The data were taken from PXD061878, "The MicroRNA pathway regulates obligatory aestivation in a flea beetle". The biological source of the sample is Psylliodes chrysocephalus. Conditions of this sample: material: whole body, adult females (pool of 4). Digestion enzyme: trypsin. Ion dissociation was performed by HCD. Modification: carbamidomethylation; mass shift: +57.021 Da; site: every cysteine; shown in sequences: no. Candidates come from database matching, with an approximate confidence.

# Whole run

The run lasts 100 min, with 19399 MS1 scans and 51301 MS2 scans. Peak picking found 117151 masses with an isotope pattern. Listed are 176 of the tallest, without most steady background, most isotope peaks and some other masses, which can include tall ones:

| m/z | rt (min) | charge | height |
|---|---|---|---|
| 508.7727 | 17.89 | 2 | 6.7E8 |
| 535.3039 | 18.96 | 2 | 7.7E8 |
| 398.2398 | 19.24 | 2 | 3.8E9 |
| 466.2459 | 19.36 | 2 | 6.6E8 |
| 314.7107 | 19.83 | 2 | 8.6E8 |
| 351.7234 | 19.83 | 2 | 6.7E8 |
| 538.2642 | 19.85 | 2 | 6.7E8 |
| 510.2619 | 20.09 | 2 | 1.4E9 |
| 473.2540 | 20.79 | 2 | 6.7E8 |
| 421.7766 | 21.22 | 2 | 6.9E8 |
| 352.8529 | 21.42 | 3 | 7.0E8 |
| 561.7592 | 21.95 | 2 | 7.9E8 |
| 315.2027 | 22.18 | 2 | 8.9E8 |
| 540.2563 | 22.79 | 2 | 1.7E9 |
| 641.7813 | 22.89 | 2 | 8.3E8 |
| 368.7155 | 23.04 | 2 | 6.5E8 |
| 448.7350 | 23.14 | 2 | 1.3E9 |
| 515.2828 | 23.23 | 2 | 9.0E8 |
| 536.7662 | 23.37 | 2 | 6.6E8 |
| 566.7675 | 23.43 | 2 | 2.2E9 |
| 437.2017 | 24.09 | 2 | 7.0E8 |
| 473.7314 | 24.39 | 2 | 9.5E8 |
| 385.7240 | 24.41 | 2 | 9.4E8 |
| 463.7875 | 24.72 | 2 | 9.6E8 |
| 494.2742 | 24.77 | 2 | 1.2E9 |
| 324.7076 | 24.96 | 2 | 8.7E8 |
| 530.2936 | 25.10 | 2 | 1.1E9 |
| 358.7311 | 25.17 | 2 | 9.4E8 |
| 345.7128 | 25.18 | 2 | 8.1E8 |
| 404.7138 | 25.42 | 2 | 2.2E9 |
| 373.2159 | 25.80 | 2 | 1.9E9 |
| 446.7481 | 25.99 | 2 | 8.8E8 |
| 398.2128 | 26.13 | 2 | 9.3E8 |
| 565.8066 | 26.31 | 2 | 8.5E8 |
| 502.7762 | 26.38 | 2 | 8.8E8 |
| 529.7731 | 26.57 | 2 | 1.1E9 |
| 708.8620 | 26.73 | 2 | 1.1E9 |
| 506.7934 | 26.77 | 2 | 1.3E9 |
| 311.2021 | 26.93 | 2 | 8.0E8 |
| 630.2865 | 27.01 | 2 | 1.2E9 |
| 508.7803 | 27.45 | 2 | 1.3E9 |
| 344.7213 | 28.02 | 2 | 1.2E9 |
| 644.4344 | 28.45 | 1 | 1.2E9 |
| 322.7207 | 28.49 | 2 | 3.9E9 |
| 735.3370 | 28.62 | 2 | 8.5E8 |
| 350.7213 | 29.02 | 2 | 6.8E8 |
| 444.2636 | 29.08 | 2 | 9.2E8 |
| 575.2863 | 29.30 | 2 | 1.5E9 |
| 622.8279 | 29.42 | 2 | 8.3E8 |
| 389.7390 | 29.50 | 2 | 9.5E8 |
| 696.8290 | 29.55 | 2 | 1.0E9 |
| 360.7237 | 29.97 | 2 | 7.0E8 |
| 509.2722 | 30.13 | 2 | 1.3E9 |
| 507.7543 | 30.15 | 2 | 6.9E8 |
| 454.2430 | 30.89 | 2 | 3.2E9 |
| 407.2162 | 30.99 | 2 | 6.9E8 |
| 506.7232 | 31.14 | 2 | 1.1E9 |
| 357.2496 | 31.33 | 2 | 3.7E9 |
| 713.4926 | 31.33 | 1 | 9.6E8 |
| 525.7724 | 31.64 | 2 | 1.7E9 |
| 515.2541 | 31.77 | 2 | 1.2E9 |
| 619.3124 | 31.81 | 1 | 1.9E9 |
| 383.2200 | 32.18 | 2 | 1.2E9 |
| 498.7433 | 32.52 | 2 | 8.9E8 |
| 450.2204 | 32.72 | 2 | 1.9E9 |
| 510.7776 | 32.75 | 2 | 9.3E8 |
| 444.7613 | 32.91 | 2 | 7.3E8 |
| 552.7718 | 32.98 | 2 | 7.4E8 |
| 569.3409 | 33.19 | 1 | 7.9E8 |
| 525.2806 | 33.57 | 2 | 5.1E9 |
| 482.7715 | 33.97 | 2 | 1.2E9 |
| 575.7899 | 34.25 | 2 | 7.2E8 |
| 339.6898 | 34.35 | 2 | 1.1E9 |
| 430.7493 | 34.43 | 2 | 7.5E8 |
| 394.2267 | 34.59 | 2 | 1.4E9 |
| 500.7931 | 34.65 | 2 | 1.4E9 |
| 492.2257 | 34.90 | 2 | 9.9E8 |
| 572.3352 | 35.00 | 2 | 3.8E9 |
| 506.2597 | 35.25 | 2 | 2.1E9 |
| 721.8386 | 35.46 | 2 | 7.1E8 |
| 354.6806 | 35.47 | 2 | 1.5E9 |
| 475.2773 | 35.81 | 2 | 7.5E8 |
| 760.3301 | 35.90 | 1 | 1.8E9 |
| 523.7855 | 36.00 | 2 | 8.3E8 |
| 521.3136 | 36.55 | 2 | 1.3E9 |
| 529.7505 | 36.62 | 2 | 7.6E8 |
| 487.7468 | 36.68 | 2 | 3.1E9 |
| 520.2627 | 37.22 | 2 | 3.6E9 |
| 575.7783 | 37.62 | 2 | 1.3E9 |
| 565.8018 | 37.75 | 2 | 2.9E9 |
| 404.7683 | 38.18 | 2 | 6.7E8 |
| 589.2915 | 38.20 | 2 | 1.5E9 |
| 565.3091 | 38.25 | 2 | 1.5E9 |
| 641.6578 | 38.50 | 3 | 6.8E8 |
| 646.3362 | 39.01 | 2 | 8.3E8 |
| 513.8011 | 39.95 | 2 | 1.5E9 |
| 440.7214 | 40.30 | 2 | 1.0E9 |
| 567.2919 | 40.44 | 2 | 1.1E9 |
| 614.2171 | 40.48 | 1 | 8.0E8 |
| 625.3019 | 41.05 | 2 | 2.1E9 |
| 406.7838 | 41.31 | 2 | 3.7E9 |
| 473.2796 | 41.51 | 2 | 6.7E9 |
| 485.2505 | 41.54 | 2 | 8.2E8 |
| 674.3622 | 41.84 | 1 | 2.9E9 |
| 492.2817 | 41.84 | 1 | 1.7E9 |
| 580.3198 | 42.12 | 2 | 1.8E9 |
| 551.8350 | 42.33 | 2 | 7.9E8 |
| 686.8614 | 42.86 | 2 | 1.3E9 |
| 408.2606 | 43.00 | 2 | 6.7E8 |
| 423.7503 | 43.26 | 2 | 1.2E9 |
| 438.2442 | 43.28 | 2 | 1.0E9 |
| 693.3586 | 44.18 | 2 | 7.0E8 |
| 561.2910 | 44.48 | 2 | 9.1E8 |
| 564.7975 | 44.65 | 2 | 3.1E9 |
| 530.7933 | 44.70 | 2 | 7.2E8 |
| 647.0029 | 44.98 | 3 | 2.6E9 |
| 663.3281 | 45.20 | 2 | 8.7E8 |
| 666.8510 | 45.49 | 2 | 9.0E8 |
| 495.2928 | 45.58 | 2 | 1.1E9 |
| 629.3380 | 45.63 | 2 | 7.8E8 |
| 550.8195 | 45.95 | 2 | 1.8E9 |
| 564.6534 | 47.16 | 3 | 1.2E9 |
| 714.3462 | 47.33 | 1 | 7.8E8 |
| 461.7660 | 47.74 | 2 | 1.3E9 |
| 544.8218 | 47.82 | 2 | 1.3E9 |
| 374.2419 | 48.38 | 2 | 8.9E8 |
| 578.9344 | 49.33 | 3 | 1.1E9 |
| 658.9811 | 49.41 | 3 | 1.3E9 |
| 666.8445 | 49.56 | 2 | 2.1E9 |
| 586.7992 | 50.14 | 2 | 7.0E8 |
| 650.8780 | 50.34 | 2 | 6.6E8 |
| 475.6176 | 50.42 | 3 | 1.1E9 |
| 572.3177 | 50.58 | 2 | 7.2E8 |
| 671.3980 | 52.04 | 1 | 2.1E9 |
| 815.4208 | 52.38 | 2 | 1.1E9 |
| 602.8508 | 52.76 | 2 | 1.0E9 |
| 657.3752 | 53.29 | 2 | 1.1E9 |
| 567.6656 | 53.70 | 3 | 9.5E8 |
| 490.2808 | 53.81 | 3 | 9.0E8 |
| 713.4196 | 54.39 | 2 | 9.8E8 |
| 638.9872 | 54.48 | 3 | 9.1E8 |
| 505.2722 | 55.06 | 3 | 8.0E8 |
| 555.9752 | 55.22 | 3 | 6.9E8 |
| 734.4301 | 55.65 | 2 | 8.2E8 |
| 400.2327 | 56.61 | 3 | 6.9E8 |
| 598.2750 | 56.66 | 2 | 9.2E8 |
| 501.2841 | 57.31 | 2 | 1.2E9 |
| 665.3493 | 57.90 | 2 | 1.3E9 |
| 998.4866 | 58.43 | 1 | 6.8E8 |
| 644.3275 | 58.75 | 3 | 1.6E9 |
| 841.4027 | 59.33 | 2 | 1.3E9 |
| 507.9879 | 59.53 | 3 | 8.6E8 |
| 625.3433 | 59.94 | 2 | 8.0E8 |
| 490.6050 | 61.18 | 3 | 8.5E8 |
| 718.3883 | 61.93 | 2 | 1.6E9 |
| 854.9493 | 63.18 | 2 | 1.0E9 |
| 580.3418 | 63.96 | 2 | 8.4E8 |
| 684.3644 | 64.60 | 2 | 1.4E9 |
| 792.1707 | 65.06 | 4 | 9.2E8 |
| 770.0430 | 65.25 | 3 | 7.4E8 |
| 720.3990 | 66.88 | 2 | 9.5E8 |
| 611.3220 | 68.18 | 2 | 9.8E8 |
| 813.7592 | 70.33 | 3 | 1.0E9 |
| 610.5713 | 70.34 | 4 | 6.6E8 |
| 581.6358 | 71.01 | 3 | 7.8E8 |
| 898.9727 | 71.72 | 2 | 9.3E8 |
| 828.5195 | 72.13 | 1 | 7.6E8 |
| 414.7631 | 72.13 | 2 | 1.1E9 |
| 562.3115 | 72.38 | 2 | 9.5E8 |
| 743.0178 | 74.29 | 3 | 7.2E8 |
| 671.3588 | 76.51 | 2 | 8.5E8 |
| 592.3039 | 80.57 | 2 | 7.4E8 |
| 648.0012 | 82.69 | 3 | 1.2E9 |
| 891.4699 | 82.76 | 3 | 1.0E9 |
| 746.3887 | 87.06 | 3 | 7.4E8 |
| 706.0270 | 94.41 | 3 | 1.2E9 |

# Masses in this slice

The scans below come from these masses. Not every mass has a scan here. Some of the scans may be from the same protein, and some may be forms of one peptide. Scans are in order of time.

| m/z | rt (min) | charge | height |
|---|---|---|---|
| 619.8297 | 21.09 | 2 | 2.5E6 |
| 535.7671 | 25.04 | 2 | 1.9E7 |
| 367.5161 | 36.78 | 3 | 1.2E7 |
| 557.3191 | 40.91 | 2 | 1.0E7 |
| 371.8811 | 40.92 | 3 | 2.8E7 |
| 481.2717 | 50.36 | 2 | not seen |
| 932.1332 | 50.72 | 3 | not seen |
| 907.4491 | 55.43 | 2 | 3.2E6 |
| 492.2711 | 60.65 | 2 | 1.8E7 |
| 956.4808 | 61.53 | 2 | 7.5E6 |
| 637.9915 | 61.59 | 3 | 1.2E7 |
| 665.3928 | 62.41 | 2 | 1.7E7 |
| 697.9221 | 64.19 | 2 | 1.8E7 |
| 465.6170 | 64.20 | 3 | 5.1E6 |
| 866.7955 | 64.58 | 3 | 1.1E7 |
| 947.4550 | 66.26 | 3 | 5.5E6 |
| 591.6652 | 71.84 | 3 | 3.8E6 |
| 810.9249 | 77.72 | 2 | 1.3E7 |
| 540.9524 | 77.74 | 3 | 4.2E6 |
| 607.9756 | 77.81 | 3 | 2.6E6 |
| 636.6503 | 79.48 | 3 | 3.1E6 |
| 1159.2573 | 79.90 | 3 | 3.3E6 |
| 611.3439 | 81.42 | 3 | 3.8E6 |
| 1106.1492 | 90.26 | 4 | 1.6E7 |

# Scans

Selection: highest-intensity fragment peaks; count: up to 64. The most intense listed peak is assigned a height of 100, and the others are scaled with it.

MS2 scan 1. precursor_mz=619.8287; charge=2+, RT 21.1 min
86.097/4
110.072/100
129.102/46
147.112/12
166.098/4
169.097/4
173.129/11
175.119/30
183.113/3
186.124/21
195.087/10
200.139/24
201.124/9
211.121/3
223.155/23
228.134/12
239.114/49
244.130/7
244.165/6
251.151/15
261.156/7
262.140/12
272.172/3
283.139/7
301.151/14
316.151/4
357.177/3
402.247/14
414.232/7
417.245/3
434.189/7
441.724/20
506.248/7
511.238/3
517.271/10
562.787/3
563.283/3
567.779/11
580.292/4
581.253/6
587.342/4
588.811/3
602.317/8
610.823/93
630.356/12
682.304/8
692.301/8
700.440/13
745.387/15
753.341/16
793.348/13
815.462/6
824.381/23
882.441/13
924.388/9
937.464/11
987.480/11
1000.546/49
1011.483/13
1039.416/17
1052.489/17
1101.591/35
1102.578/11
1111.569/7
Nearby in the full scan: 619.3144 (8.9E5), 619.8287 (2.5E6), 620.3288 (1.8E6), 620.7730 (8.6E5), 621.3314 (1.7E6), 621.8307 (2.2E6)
Suggested sequence: HTGQDLAVIER [99%]
Protein: ATP-dependent Clp protease proteolytic subunit (PSYICH_LOCUS4541, A0A9P0GB64)
Fragment annotation:
175.119	y1
417.245	y3
700.440	y6
815.462	y7
1000.546	y9
1101.591	y10
239.114	b2
211.121	a2
610.823	prec-H2O^2
86.097	immonium L/I
110.072	immonium H
Likely co-fragmented peptide: NLEHDLDNIR (2+, m/z 619.81): b2 228.134, b3 357.177, y3 402.247, y4 517.271, y5 630.356, y6 745.387, y7 882.441, y8 1011.483

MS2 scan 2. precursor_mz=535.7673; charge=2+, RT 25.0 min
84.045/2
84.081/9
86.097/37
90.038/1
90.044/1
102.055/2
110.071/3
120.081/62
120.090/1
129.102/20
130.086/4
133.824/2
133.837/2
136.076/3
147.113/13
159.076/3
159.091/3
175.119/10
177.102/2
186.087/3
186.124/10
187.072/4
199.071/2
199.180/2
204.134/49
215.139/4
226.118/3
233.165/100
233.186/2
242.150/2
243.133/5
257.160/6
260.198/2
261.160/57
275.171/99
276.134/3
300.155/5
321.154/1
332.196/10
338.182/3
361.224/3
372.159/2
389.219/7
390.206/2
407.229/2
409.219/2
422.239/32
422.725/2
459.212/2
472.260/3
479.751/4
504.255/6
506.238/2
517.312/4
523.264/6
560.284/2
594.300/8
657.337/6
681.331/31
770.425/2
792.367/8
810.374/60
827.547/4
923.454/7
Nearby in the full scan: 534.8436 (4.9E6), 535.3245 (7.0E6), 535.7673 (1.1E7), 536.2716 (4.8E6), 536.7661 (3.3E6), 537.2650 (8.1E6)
Suggested sequence: FLESANAYR [99%]
Protein: arginine kinase (PSYICH_LOCUS9618, A0A9P0D2F0)
Fragment annotation:
175.119	y1
338.182	y2
409.219	y3
523.264	y4
594.300	y5
681.331	y6
810.374	y7
923.454	y8
261.160	b2
390.206	b3
321.154	y2-NH3
506.238	y4-NH3
792.367	y7-H2O
233.165	a2
159.076	internal SA
186.087	internal AN
215.139	internal LE-CO
243.133	internal LE
84.045	immonium E-H2O
86.097	immonium L/I
102.055	immonium E
120.081	immonium F
136.076	immonium Y

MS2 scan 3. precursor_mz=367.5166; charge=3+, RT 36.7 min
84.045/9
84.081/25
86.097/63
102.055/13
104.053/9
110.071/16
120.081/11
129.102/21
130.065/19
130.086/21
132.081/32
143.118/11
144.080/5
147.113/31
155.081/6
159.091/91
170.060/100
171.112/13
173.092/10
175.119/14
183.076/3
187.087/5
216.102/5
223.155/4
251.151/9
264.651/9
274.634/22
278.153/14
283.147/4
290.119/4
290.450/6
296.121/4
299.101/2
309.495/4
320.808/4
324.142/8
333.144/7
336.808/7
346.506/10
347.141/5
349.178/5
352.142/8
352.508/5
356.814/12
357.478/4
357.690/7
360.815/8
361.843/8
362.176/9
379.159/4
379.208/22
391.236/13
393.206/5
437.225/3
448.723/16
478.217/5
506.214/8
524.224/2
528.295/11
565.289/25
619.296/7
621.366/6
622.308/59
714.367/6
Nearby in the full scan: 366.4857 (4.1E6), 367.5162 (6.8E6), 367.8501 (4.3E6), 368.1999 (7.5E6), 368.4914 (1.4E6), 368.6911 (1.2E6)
Suggested sequence: WEAWHLMK [99%]
Protein: ACB domain-containing protein (PSYICH_LOCUS14509, A0A9P0D8F3)
Fragment annotation:
147.113	y1
278.153	y2
391.236	y3
528.295	y4
264.651	y4^2
714.367	y5
357.690	y5^2
393.206	y6^2
129.102	y1-H2O
130.086	y1-NH3
349.178	y5-NH3^2
448.723	y7-H2O^2
361.843	prec-NH3^3
437.225	internal WHL
524.224	internal EAWH
84.045	immonium E-H2O
84.081	immonium K-NH3
86.097	immonium L/I
102.055	immonium E
104.053	immonium M
110.071	immonium H
159.091	immonium W
362.176	prec-NH3^3 iso1

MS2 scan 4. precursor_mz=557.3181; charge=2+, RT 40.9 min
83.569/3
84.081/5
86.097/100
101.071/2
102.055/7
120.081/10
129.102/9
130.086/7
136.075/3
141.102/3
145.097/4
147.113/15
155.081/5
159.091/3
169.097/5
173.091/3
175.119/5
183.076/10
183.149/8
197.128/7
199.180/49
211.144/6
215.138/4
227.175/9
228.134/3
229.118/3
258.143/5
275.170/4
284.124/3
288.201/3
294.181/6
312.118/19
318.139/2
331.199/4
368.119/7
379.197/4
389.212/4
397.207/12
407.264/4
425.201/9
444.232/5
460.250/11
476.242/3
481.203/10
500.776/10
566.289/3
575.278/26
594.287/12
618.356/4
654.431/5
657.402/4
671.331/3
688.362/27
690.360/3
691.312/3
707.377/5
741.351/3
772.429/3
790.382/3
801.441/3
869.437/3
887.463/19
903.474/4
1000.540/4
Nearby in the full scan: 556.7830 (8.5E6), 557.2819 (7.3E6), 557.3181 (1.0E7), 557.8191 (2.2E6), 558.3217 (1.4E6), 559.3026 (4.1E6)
Suggested sequence: LIDDHILFK [99%]
Protein: arginine kinase (PSYICH_LOCUS9618, A0A9P0D2F0)
Fragment annotation:
147.113	y1
294.181	y2
407.264	y3
657.402	y5
772.429	y6
887.463	y7
444.232	y7^2
1000.540	y8
500.776	y8^2
227.175	b2
594.287	b5
707.377	b6
129.102	y1-H2O
130.086	y1-NH3
869.437	y7-H2O
199.180	a2
566.289	a5
229.118	internal ID
368.119	internal DDH
481.203	internal IDDH
84.081	immonium K-NH3
86.097	immonium L/I
120.081	immonium F

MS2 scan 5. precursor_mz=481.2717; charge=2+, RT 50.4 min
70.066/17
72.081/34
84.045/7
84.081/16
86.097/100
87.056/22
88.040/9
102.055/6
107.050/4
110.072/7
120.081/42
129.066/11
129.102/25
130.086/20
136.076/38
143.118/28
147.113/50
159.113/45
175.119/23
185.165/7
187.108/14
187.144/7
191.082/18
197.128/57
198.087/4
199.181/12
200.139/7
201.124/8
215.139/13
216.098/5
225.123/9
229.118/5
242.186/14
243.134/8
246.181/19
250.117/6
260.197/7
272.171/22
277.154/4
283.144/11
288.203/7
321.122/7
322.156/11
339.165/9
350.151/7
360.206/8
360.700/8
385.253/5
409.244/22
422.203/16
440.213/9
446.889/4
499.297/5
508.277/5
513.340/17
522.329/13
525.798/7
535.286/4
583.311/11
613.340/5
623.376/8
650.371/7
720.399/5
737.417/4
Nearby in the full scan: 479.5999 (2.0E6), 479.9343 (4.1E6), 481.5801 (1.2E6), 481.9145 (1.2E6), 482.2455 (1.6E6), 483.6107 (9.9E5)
Suggested sequence: [Gln->pyro-Glu]-QINTLYVK [99%]
Protein: ATP-dependent Clp protease proteolytic subunit (PSYICH_LOCUS4541, A0A9P0GB64)
Fragment annotation:
147.113	y1
246.181	y2
409.244	y3
522.329	y4
623.376	y5
737.417	y6
225.123	b2
339.165	b3
440.213	b4
129.102	y1-H2O
130.086	y1-NH3
720.399	y6-NH3
360.206	y6-H2O^2
360.700	y6-NH3^2
422.203	b4-H2O
535.286	b5-H2O
84.045	a1
197.128	a2
187.144	internal TL-CO
198.087	internal NT-H2O
215.139	internal TL
216.098	internal NT
277.154	internal LY
72.081	immonium V
84.081	immonium K-NH3
86.097	immonium L/I
87.056	immonium N
136.076	immonium Y

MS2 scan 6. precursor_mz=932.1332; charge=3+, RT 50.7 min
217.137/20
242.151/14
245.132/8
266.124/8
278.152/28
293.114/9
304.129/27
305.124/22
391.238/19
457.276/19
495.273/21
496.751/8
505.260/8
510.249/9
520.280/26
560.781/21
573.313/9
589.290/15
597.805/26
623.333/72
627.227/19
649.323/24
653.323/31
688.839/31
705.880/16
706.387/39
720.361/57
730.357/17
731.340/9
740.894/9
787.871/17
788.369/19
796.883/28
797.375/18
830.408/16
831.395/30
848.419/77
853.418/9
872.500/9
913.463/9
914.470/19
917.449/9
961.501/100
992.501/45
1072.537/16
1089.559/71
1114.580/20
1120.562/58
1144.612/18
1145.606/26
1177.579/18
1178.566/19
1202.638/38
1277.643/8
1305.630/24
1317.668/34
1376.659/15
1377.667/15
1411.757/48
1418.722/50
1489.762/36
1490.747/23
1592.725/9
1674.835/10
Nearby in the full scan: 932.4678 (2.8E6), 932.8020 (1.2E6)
Suggested sequence: IMIHQPSGGAQGQATDIQIQAEEIMK [99%]
Protein: ATP-dependent Clp protease proteolytic subunit (PSYICH_LOCUS4541, A0A9P0GB64)
Fragment annotation:
278.152	y2
391.238	y3
520.280	y4
649.323	y5
720.361	y6
848.419	y7
961.501	y8
1089.559	y9
1202.638	y10
1317.668	y11
1418.722	y12
1489.762	y13
1674.835	y15
245.132	b2
495.273	b4
623.333	b5
992.501	b10
496.751	b10^2
1120.562	b11
560.781	b11^2
1177.579	b12
589.290	b12^2
1305.630	b13
653.323	b13^2
1376.659	b14
688.839	b14^2
1592.725	b16
796.883	b16^2
853.418	b17^2
917.449	b18^2
830.408	y7-H2O
831.395	y7-NH3
1072.537	y9-NH3
730.357	b15-H2O^2
787.871	b16-H2O^2
788.369	b16-NH3^2
217.137	a2
1277.643	a13
242.151	internal IQ
266.124	internal HQ
510.249	internal MIHQ
1377.667	b14 iso1

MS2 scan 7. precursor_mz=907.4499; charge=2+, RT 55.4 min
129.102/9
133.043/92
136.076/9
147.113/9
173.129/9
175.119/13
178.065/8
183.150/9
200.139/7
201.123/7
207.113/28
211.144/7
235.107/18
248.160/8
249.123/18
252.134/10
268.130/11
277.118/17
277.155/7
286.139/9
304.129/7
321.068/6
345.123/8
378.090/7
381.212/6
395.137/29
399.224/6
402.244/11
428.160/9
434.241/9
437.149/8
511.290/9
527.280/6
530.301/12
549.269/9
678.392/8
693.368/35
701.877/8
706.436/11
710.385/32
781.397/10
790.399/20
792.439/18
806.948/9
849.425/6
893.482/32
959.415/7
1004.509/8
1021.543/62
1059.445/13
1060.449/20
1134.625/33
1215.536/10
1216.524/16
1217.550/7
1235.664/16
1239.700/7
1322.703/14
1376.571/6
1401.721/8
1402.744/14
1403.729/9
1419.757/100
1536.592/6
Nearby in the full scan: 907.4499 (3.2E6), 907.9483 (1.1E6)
Suggested sequence: SFCPSTIQTVYQNLR [99%]
Protein: Saposin B-type domain-containing protein (PSYICH_LOCUS3014, A0A9P0G8F9)
Fragment annotation:
175.119	y1
402.244	y3
530.301	y4
693.368	y5
792.439	y6
893.482	y7
1021.543	y8
1134.625	y9
1235.664	y10
1322.703	y11
1419.757	y12
710.385	y12^2
790.399	y13^2
235.107	b2
395.137	b3
1004.509	y8-NH3
1402.744	y12-NH3
701.877	y12-NH3^2
781.397	y13-H2O^2
207.113	a2
173.129	internal TV-CO
201.123	internal TV
268.130	internal PST-H2O
286.139	internal PST
345.123	internal CPS
399.224	internal PSTI
527.280	internal PSTIQ
133.043	immonium C(cam)
136.076	immonium Y

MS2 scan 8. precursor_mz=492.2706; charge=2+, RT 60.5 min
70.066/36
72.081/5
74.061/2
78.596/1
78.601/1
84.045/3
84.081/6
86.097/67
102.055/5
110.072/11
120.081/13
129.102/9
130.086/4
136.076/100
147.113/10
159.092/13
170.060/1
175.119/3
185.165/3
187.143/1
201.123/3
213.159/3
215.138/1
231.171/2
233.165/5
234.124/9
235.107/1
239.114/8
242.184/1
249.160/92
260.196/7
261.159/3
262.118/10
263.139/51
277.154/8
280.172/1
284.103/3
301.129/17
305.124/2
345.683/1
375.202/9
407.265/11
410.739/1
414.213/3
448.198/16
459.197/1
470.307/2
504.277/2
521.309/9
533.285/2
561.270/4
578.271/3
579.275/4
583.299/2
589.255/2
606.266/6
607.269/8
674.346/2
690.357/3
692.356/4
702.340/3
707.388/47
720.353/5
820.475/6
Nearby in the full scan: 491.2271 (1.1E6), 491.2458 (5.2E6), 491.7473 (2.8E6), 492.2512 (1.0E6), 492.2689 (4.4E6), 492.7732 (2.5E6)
Suggested sequence: YIWNFLK [99%]
Protein: Sec16 Sec23-binding domain-containing protein (PSYICH_LOCUS2133, A0A9P0CHI1)
Fragment annotation:
147.113	y1
260.196	y2
407.265	y3
521.309	y4
261.159	y4^2
707.388	y5
820.475	y6
410.739	y6^2
277.154	b2
129.102	y1-H2O
130.086	y1-NH3
242.184	y2-H2O
504.277	y4-NH3
690.357	y5-NH3
345.683	y5-NH3^2
249.160	a2
234.124	internal NF-CO
262.118	internal NF
301.129	internal WN
375.202	internal NFL
414.213	internal IWN
448.198	internal WNF
84.081	immonium K-NH3
86.097	immonium L/I
120.081	immonium F
136.076	immonium Y
159.092	immonium W

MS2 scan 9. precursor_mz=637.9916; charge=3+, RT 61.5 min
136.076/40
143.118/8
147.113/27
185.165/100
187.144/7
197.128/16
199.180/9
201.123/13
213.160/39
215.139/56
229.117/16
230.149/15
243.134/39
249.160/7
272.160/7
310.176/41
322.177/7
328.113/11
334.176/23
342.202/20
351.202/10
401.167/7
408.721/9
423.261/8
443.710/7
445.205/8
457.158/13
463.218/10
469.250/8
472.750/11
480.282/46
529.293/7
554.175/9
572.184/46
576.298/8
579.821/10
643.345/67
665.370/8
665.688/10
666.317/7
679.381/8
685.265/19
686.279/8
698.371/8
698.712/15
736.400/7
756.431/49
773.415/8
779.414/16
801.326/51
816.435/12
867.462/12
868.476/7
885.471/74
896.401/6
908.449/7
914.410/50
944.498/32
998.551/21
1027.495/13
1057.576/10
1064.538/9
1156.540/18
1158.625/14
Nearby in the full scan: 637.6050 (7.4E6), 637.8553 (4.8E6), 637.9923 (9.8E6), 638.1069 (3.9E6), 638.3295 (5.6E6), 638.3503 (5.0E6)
Suggested sequence: TKPDDEDLLEIYGLYK [99%]
Protein: ACB domain-containing protein (PSYICH_LOCUS14509, A0A9P0D8F3)
Fragment annotation:
147.113	y1
310.176	y2
423.261	y3
480.282	y4
643.345	y5
322.177	y5^2
756.431	y6
885.471	y7
998.551	y8
230.149	b2
801.326	b7
401.167	b7^2
914.410	b8
1027.495	b9
1156.540	b10
867.462	y7-H2O
896.401	b8-H2O
201.123	internal DL-CO
215.139	internal LE-CO
229.117	internal DL
243.134	internal LE
328.113	internal PDD
334.176	internal IYG
457.158	internal PDDE
463.218	internal EIYG
572.184	internal PDDED
685.265	internal PDDEDL
136.076	immonium Y
Likely co-fragmented peptide: LVEIVGSHDLGVGITLGAHQSIGFK (4+, m/z 637.60): b2 213.160, b3 342.202, y3 351.202, y6 679.381, y7 816.435, y9 944.498, y10 1057.576, y11 1158.625

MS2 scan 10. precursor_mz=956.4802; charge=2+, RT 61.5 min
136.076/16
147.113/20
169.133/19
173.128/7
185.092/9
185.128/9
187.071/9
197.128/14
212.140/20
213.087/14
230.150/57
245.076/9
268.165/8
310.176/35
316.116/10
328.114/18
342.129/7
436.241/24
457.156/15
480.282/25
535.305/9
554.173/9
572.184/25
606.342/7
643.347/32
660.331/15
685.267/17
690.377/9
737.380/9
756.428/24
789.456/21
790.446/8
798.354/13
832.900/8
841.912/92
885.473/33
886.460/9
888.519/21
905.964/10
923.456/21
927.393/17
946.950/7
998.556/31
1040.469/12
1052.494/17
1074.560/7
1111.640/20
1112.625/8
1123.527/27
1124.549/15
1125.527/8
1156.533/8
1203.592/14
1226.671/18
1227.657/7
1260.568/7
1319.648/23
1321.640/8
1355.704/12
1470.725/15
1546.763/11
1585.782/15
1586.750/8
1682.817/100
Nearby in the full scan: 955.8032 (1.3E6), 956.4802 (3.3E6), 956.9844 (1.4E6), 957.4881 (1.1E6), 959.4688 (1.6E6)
The same neutral mass as scan 9, at another charge and at about the same time. Shared peaks include that scan's b10, y1, y2, y4, y5, y6, y7 and y8.
Suggested sequence: TKPDDEDLLEIYGLYK [99%]
Protein: ACB domain-containing protein (PSYICH_LOCUS14509, A0A9P0D8F3)
Fragment annotation:
147.113	y1
310.176	y2
480.282	y4
643.347	y5
756.428	y6
885.473	y7
998.556	y8
1111.640	y9
1226.671	y10
1355.704	y11
1470.725	y12
1682.817	y14
841.912	y14^2
905.964	y15^2
230.150	b2
1156.533	b10
832.900	y14-H2O^2
212.140	b2-H2O
185.092	internal PD-CO
213.087	internal PD
245.076	internal DE
328.114	internal PDD
457.156	internal PDDE
572.184	internal PDDED
685.267	internal PDDEDL
136.076	immonium Y

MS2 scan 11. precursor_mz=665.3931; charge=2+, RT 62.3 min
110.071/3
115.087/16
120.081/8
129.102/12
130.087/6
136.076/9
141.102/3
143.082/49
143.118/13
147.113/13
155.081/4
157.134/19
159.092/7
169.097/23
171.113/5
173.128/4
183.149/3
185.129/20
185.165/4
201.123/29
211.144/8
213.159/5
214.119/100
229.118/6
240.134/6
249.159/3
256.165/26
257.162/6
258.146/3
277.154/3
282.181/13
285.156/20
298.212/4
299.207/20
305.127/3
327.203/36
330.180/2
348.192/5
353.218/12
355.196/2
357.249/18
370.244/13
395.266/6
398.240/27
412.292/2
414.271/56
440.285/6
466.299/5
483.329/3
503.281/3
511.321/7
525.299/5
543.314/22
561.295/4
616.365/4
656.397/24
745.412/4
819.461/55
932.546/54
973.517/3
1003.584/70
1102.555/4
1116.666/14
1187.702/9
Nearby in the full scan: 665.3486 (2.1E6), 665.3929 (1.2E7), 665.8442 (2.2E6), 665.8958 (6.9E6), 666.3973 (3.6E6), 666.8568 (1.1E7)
Suggested sequence: AAALALYLEGPLK [99%]
Protein: Ragulator complex protein LAMTOR2 homolog (PSYICH_LOCUS5739, A0A9P0CS58)
Fragment annotation:
147.113	y1
357.249	y3
414.271	y4
543.314	y5
656.397	y6
819.461	y7
932.546	y8
1003.584	y9
1116.666	y10
1187.702	y11
143.082	b2
214.119	b3
327.203	b4
398.240	b5
511.321	b6
129.102	y1-H2O
130.087	y1-NH3
525.299	y5-H2O
115.087	a2
299.207	a4
370.244	a5
483.329	a6
155.081	internal GP
157.134	internal AL-CO
183.149	internal PL-CO
185.129	internal AL
211.144	internal PL
249.159	internal LY-CO
256.165	internal AAL
277.154	internal LY
298.212	internal LAL
348.192	internal ALY
136.076	immonium Y

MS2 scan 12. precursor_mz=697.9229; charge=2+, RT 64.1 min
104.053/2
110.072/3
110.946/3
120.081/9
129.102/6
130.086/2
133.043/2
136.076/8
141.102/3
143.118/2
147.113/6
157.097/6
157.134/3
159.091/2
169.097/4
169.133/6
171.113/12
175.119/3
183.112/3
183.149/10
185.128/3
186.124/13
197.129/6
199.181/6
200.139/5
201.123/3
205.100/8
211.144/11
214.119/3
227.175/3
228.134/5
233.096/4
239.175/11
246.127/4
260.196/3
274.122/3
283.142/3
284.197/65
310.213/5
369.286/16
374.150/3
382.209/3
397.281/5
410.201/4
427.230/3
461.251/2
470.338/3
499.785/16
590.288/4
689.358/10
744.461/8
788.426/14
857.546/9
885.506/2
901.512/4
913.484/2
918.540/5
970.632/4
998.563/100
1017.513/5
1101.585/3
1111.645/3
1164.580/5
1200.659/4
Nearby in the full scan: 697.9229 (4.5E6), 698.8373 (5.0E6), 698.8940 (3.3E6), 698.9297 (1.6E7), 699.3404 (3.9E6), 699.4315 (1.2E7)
Suggested sequence: IGLIPIVVEQTGR [99%]
Protein: ATP-dependent Clp protease proteolytic subunit (PSYICH_LOCUS4541, A0A9P0GB64)
Fragment annotation:
175.119	y1
461.251	y4
590.288	y5
689.358	y6
788.426	y7
901.512	y8
998.563	y9
499.785	y9^2
1111.645	y10
171.113	b2
284.197	b3
397.281	b4
143.118	a2
369.286	a4
183.149	internal IP-CO
199.181	internal LI-CO
211.144	internal IP
227.175	internal LI
310.213	internal PIV

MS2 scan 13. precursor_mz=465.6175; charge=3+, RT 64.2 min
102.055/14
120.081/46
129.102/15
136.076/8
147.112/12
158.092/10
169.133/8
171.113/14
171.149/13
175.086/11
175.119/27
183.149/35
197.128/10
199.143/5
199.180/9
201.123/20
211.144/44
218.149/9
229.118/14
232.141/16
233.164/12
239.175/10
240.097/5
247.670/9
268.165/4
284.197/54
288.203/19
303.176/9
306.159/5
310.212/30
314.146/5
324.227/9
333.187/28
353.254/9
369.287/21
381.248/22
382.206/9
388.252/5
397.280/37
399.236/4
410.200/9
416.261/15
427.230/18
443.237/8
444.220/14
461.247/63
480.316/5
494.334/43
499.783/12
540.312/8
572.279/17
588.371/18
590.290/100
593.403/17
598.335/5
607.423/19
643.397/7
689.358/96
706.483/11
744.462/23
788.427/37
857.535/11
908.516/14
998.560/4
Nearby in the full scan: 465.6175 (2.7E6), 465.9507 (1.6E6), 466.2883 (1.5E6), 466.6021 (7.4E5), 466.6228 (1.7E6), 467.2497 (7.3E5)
The same neutral mass as scan 12, in a different charge state and at about the same time. The peaks in common include that scan's b4, y1, y4, y5, y6, y7, y9 and y9^2.
Suggested sequence: IGLIPIVVEQTGR [99%]
Protein: ATP-dependent Clp protease proteolytic subunit (PSYICH_LOCUS4541, A0A9P0GB64)
Fragment annotation:
175.119	y1
232.141	y2
333.187	y3
461.247	y4
590.290	y5
689.358	y6
788.427	y7
998.560	y9
499.783	y9^2
171.113	b2
284.197	b3
397.280	b4
494.334	b5
607.423	b6
706.483	b7
158.092	y1-NH3
443.237	y4-H2O
444.220	y4-NH3
572.279	y5-H2O
369.287	a4
171.149	internal VV-CO
183.149	internal IP-CO
199.143	internal VV
201.123	internal VE-CO
211.144	internal IP
229.118	internal VE
310.212	internal PIV
324.227	internal LIP
381.248	internal GLIP
102.055	immonium E

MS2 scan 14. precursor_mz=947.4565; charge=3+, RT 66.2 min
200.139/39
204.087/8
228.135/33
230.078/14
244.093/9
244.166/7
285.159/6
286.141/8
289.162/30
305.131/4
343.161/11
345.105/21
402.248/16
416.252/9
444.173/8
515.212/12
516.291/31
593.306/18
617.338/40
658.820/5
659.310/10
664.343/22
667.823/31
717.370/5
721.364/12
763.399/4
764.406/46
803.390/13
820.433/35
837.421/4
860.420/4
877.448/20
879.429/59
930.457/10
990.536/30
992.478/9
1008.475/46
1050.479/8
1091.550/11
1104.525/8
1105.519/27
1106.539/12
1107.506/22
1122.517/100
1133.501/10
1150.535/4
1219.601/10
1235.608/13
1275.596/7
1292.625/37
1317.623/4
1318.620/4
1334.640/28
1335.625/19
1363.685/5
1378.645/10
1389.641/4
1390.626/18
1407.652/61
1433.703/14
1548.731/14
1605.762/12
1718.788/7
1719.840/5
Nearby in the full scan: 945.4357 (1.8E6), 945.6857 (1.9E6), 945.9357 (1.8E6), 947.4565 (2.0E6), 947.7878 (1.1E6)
Suggested sequence: NLDLHAGVGIDNDVDGLNEDFTNLNR [99%]
Protein: Sec16 Sec23-binding domain-containing protein (PSYICH_LOCUS2133, A0A9P0CHI1)
Fragment annotation:
289.162	y2
402.248	y3
516.291	y4
617.338	y5
764.406	y6
879.429	y7
1008.475	y8
1122.517	y9
1235.608	y10
1292.625	y11
1407.652	y12
228.135	b2
343.161	b3
593.306	b5
664.343	b6
721.364	b7
820.433	b8
877.448	b9
990.536	b10
1219.601	b12
1334.640	b13
667.823	b13^2
1433.703	b14
1548.731	b15
1605.762	b16
803.390	b16^2
1275.596	y11-NH3
1389.641	y12-H2O
1390.626	y12-NH3
860.420	b9-NH3
1317.623	b13-NH3
658.820	b13-H2O^2
659.310	b13-NH3^2
200.139	a2
230.078	internal DN
244.093	internal NE
285.159	internal GLN
286.141	internal GID
345.105	internal DND
444.173	internal DNDV
1318.620	b13-NH3 iso1

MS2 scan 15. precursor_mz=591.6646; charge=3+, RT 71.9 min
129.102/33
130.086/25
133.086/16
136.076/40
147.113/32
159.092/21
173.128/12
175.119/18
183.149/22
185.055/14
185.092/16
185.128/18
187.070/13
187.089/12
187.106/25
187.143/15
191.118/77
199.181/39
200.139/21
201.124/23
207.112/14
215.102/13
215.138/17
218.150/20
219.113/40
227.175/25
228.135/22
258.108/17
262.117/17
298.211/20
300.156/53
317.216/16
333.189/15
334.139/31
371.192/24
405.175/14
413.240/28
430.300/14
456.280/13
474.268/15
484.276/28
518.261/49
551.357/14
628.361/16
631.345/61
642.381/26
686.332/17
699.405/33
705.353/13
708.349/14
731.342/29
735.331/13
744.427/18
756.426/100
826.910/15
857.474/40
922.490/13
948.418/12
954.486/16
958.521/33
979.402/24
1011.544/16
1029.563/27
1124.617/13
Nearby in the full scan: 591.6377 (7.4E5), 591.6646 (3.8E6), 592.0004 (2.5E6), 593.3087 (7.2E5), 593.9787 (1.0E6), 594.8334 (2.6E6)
Suggested sequence: FADALIIATTGGPDLVAK [99%]
Protein: Sec16 Sec23-binding domain-containing protein (PSYICH_LOCUS2133, A0A9P0CHI1)
Fragment annotation:
147.113	y1
218.150	y2
317.216	y3
430.300	y4
642.381	y6
699.405	y7
756.426	y8
857.474	y9
958.521	y10
1029.563	y11
628.361	y13^2
219.113	b2
334.139	b3
405.175	b4
518.261	b5
631.345	b6
744.427	b7
129.102	y1-H2O
130.086	y1-NH3
200.139	y2-H2O
201.124	y2-NH3
1011.544	y11-H2O
191.118	a2
185.128	internal AL
187.070	internal AD
199.181	internal LI-CO
227.175	internal LI
258.108	internal ADA
298.211	internal ALI
300.156	internal DAL
371.192	internal ADAL
413.240	internal DALI

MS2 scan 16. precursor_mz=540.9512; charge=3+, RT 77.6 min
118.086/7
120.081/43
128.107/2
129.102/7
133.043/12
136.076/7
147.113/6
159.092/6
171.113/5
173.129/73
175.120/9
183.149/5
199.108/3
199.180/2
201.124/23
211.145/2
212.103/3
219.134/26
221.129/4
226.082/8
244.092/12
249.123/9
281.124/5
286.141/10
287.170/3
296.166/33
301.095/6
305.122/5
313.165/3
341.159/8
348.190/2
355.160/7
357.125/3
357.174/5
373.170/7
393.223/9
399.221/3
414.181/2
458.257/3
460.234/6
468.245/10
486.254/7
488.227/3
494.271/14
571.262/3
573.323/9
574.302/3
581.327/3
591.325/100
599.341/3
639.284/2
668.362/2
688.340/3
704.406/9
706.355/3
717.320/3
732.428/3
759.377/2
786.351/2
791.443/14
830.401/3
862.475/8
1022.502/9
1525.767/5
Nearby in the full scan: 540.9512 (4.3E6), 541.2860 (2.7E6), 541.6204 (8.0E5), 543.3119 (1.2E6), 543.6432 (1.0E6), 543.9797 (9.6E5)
Suggested sequence: SIGDILCASLPTFAR [99%]
Protein: Saposin B-type domain-containing protein (PSYICH_LOCUS3014, A0A9P0G8F9)
Fragment annotation:
175.120	y1
393.223	y3
494.271	y4
591.325	y5
296.166	y5^2
704.406	y6
791.443	y7
862.475	y8
1022.502	y9
201.124	b2
373.170	b4
486.254	b5
599.341	b6
759.377	b7
830.401	b8
573.323	y5-H2O
574.302	y5-NH3
355.160	b4-H2O
468.245	b5-H2O
581.327	b6-H2O
173.129	a2
458.257	a5
171.113	internal IG
183.149	internal LP-CO
199.108	internal PT
211.145	internal LP
221.129	internal TF-CO
249.123	internal TF
286.141	internal IGD
399.221	internal IGDI
120.081	immonium F
133.043	immonium C(cam)

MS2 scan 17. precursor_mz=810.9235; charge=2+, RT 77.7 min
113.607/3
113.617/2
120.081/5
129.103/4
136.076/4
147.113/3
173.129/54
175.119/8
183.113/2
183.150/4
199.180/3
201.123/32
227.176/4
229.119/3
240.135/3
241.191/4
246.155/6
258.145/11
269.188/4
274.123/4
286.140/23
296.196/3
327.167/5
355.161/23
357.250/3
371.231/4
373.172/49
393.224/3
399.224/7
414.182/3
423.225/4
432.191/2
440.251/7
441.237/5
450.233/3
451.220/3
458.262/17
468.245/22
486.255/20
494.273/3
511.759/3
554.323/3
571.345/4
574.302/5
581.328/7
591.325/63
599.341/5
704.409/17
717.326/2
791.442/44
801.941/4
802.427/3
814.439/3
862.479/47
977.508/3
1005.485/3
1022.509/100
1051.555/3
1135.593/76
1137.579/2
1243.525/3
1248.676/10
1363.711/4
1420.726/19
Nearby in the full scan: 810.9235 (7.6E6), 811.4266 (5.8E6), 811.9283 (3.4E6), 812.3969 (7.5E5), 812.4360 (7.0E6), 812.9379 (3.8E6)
Same neutral mass as scan 16, in a different charge state and at about the same time. The peaks in common include scan 16's y1, y3, y4, y5, y6, y7, y8 and y9.
Suggested sequence: SIGDILCASLPTFAR [99%]
Protein: Saposin B-type domain-containing protein (PSYICH_LOCUS3014, A0A9P0G8F9)
Fragment annotation:
175.119	y1
246.155	y2
393.224	y3
494.273	y4
591.325	y5
704.409	y6
791.442	y7
862.479	y8
1022.509	y9
511.759	y9^2
1135.593	y10
1248.676	y11
1363.711	y12
1420.726	y13
201.123	b2
258.145	b3
373.172	b4
486.255	b5
599.341	b6
574.302	y5-NH3
423.225	y8-NH3^2
1005.485	y9-NH3
183.113	b2-H2O
240.135	b3-H2O
355.161	b4-H2O
468.245	b5-H2O
581.328	b6-H2O
173.129	a2
458.262	a5
571.345	a6
199.180	internal IL-CO
227.176	internal IL
229.119	internal DI
274.123	internal LC
286.140	internal IGD
399.224	internal IGDI
432.191	internal LCAS
120.081	immonium F

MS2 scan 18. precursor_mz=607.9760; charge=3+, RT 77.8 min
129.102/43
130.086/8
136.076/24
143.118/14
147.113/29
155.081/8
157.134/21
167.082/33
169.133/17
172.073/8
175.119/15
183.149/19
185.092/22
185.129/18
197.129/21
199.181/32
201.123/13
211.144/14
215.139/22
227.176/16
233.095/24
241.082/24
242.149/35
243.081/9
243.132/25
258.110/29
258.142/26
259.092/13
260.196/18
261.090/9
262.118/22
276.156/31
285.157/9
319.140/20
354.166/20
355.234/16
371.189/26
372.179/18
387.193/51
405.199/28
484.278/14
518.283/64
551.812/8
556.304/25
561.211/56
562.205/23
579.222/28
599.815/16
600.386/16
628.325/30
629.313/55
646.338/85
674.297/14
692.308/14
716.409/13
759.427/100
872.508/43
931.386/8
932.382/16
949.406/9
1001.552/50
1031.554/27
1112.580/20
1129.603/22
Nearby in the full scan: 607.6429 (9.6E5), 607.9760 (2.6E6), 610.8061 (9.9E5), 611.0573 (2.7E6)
Suggested sequence: EMFNGIQELIQLEEK picked at isotope +1 [99%]
Protein: arginine kinase (PSYICH_LOCUS9618, A0A9P0D2F0)
Fragment annotation:
147.113	y1
276.156	y2
405.199	y3
518.283	y4
646.338	y5
759.427	y6
872.508	y7
1001.552	y8
1129.603	y9
261.090	b2
579.222	b5
692.308	b6
949.406	b8
129.102	y1-H2O
130.086	y1-NH3
258.142	y2-H2O
628.325	y5-H2O
629.313	y5-NH3
1112.580	y9-NH3
556.304	y9-H2O^2
243.081	b2-H2O
561.211	b5-H2O
674.297	b6-H2O
932.382	b8-NH3
233.095	a2
172.073	internal NG
199.181	internal LI-CO
215.139	internal EL-CO
227.176	internal LI
241.082	internal EE-H2O
242.149	internal IQ
243.132	internal EL
258.110	internal QE
259.092	internal EE
262.118	internal FN
285.157	internal NGI
319.140	internal FNG
354.166	internal LEE-H2O
355.234	internal LIQ
372.179	internal LEE
484.278	internal IQEL

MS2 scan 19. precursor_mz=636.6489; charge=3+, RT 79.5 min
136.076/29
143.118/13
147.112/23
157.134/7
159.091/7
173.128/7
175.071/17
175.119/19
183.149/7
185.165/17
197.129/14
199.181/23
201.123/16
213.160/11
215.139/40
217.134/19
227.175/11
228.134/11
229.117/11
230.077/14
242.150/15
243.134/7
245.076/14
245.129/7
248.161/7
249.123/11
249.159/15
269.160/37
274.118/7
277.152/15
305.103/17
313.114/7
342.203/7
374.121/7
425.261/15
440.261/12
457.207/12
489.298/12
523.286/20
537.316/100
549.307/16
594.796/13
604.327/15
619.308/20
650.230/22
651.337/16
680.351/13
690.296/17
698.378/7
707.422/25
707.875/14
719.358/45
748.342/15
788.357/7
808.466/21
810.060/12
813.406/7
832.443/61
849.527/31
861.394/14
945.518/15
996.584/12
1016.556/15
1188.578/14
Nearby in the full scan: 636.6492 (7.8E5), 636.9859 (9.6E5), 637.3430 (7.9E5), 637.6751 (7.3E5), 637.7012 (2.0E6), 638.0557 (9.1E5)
Suggested sequence: FEDEELQAILDDIQTK picked at isotope +1 [90%]
Fragment annotation:
147.112	y1
248.161	y2
489.298	y4
604.327	y5
719.358	y6
832.443	y7
945.518	y8
1016.556	y9
650.230	b5
1188.578	b10
249.123	a2
342.203	internal ILD
374.121	internal EDE
Likely co-fragmented peptide: DNNLLGTFNLTGIPPAPR (3+, m/z 637.34): y1 175.119, b2 230.077, y4 440.261, b4 457.207, y5 537.316, y7 707.422, y8 808.466

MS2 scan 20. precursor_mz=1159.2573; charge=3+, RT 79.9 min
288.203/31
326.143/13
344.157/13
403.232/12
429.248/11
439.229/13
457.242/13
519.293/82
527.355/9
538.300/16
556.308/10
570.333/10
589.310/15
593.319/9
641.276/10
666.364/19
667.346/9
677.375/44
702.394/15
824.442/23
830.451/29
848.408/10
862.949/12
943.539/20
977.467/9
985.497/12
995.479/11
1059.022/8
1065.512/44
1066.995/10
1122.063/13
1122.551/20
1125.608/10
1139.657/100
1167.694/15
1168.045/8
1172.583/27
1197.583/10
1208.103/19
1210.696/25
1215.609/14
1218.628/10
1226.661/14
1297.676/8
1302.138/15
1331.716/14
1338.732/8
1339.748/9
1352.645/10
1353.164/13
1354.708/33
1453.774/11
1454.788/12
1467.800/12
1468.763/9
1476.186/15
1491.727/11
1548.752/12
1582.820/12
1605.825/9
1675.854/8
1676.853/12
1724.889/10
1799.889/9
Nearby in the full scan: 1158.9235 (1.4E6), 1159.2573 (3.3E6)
Suggested sequence: VVAWHPEVATQLCLASEEDQAPVIQLWDLR picked at isotope +2 [99%]
Protein: Sec16 Sec23-binding domain-containing protein (PSYICH_LOCUS2133, A0A9P0CHI1)
Fragment annotation:
288.203	y2
403.232	y3
589.310	y4
702.394	y5
830.451	y6
943.539	y7
1139.657	y9
570.333	y9^2
1210.696	y10
1453.774	y12
1582.820	y13
593.319	b5
1218.628	b11
1331.716	b12
666.364	b12^2
1491.727	b13
1675.854	b15
1168.045	b21^2
1454.788	y12 iso1
1676.853	b15 iso1

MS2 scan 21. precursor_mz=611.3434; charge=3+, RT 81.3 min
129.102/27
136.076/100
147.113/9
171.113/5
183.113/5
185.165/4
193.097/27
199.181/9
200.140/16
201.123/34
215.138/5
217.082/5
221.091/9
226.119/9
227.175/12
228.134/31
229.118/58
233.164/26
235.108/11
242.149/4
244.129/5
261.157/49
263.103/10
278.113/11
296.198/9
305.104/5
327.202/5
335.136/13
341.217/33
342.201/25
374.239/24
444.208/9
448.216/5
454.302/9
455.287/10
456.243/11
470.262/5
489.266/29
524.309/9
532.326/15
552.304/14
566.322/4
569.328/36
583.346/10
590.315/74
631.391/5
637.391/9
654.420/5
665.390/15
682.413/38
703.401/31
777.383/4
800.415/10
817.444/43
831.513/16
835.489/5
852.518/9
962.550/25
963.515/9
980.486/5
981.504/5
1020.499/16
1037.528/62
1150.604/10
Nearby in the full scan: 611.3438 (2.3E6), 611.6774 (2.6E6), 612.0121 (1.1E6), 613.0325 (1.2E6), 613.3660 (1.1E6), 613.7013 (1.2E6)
Suggested sequence: VELLNLLGYNLTDINK [99%]
Protein: Sec16 Sec23-binding domain-containing protein (PSYICH_LOCUS2133, A0A9P0CHI1)
Fragment annotation:
147.113	y1
261.157	y2
374.239	y3
489.266	y4
590.315	y5
703.401	y6
817.444	y7
1037.528	y9
1150.604	y10
229.118	b2
342.201	b3
455.287	b4
569.328	b5
682.413	b6
852.518	b8
129.102	y1-H2O
244.129	y2-NH3
800.415	y7-NH3
1020.499	y9-NH3
552.304	b5-NH3
665.390	b6-NH3
835.489	b8-NH3
201.123	a2
654.420	a6
171.113	internal LG
193.097	internal GY-CO
199.181	internal LL-CO
200.140	internal LN-CO
215.138	internal LT
217.082	internal TD
221.091	internal GY
227.175	internal LL
228.134	internal LN
278.113	internal YN
335.136	internal GYN
341.217	internal LLN
444.208	internal NLTD
448.216	internal LGYN
454.302	internal LLNL
470.262	internal ELLN
136.076	immonium Y

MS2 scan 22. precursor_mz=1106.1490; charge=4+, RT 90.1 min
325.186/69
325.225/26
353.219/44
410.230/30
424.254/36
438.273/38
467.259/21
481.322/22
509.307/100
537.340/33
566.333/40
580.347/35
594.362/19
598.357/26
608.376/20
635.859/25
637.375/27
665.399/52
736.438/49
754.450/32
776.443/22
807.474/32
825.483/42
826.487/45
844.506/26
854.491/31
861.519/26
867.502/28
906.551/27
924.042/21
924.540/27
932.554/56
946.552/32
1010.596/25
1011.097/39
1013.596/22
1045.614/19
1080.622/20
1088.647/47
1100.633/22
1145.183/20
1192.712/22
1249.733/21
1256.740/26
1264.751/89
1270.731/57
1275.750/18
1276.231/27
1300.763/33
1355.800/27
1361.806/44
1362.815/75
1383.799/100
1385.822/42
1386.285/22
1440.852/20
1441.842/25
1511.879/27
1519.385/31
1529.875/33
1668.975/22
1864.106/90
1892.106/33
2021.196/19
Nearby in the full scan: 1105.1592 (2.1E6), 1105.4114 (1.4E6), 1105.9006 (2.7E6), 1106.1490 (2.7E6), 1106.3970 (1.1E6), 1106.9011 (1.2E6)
Suggested sequence: no reliable match

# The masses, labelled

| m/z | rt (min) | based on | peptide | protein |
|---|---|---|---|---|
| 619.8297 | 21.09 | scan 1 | HTGQDLAVIER | ATP-dependent Clp protease proteolytic subunit (A0A9P0GB64) |
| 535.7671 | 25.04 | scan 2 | FLESANAYR | arginine kinase (A0A9P0D2F0) |
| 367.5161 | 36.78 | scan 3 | WEAWHLMK | ACB domain-containing protein (A0A9P0D8F3) |
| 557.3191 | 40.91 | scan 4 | LIDDHILFK | arginine kinase (A0A9P0D2F0) |
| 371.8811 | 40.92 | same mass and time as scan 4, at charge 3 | LIDDHILFK | arginine kinase (A0A9P0D2F0) |
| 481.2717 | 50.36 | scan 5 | [Gln->pyro-Glu]-QINTLYVK | ATP-dependent Clp protease proteolytic subunit (A0A9P0GB64) |
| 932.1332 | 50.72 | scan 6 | IMIHQPSGGAQGQATDIQIQAEEIMK | ATP-dependent Clp protease proteolytic subunit (A0A9P0GB64) |
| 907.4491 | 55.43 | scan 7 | SFCPSTIQTVYQNLR | Saposin B-type domain-containing protein (A0A9P0G8F9) |
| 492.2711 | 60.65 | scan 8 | YIWNFLK | Sec16 Sec23-binding domain-containing protein (A0A9P0CHI1) |
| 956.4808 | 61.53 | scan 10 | TKPDDEDLLEIYGLYK | ACB domain-containing protein (A0A9P0D8F3) |
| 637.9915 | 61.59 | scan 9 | TKPDDEDLLEIYGLYK | ACB domain-containing protein (A0A9P0D8F3) |
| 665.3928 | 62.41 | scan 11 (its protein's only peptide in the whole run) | AAALALYLEGPLK | Ragulator complex protein LAMTOR2 homolog (A0A9P0CS58) (rests on one peptide) |
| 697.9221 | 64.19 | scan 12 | IGLIPIVVEQTGR | ATP-dependent Clp protease proteolytic subunit (A0A9P0GB64) |
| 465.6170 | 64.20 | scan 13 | IGLIPIVVEQTGR | ATP-dependent Clp protease proteolytic subunit (A0A9P0GB64) |
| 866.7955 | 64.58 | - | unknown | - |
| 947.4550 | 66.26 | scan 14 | NLDLHAGVGIDNDVDGLNEDFTNLNR | Sec16 Sec23-binding domain-containing protein (A0A9P0CHI1) |
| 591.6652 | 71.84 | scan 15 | FADALIIATTGGPDLVAK | Sec16 Sec23-binding domain-containing protein (A0A9P0CHI1) |
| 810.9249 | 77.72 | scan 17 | SIGDILCASLPTFAR | Saposin B-type domain-containing protein (A0A9P0G8F9) |
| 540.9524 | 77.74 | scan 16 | SIGDILCASLPTFAR | Saposin B-type domain-containing protein (A0A9P0G8F9) |
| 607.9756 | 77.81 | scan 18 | EMFNGIQELIQLEEK picked at isotope +1 | arginine kinase (A0A9P0D2F0) |
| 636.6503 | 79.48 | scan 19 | FEDEELQAILDDIQTK picked at isotope +1 | - |
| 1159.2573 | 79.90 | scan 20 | VVAWHPEVATQLCLASEEDQAPVIQLWDLR picked at isotope +2 | Sec16 Sec23-binding domain-containing protein (A0A9P0CHI1) |
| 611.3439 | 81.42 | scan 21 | VELLNLLGYNLTDINK | Sec16 Sec23-binding domain-containing protein (A0A9P0CHI1) |
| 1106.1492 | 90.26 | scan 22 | unknown | - |

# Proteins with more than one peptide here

- Scans 1, 5, 6, 12 and 13: 4 peptides of ATP-dependent Clp protease proteolytic subunit (PSYICH_LOCUS4541, A0A9P0GB64). These scans cover residues 30-42, 149-174 and 178-196 of its 236 residues.
- Scans 2, 4 and 18: 3 peptides of arginine kinase (PSYICH_LOCUS9618, A0A9P0D2F0). These scans cover residues 191-199, 204-212 and 351-365 of its 366 residues.
- Scans 3, 9 and 10: 2 peptides of ACB domain-containing protein (PSYICH_LOCUS14509, A0A9P0D8F3). These scans cover residues 19-34 and 59-66 of its 91 residues.
- Scans 7, 16 and 17: 2 peptides of Saposin B-type domain-containing protein (PSYICH_LOCUS3014, A0A9P0G8F9). These scans cover residues 50-79 of its 99 residues.
- Scans 8, 14, 15, 20 and 21: 5 peptides of Sec16 Sec23-binding domain-containing protein (PSYICH_LOCUS2133, A0A9P0CHI1). These scans cover residues 212-241, 468-474, 483-524 and 583-600 of its 1172 residues.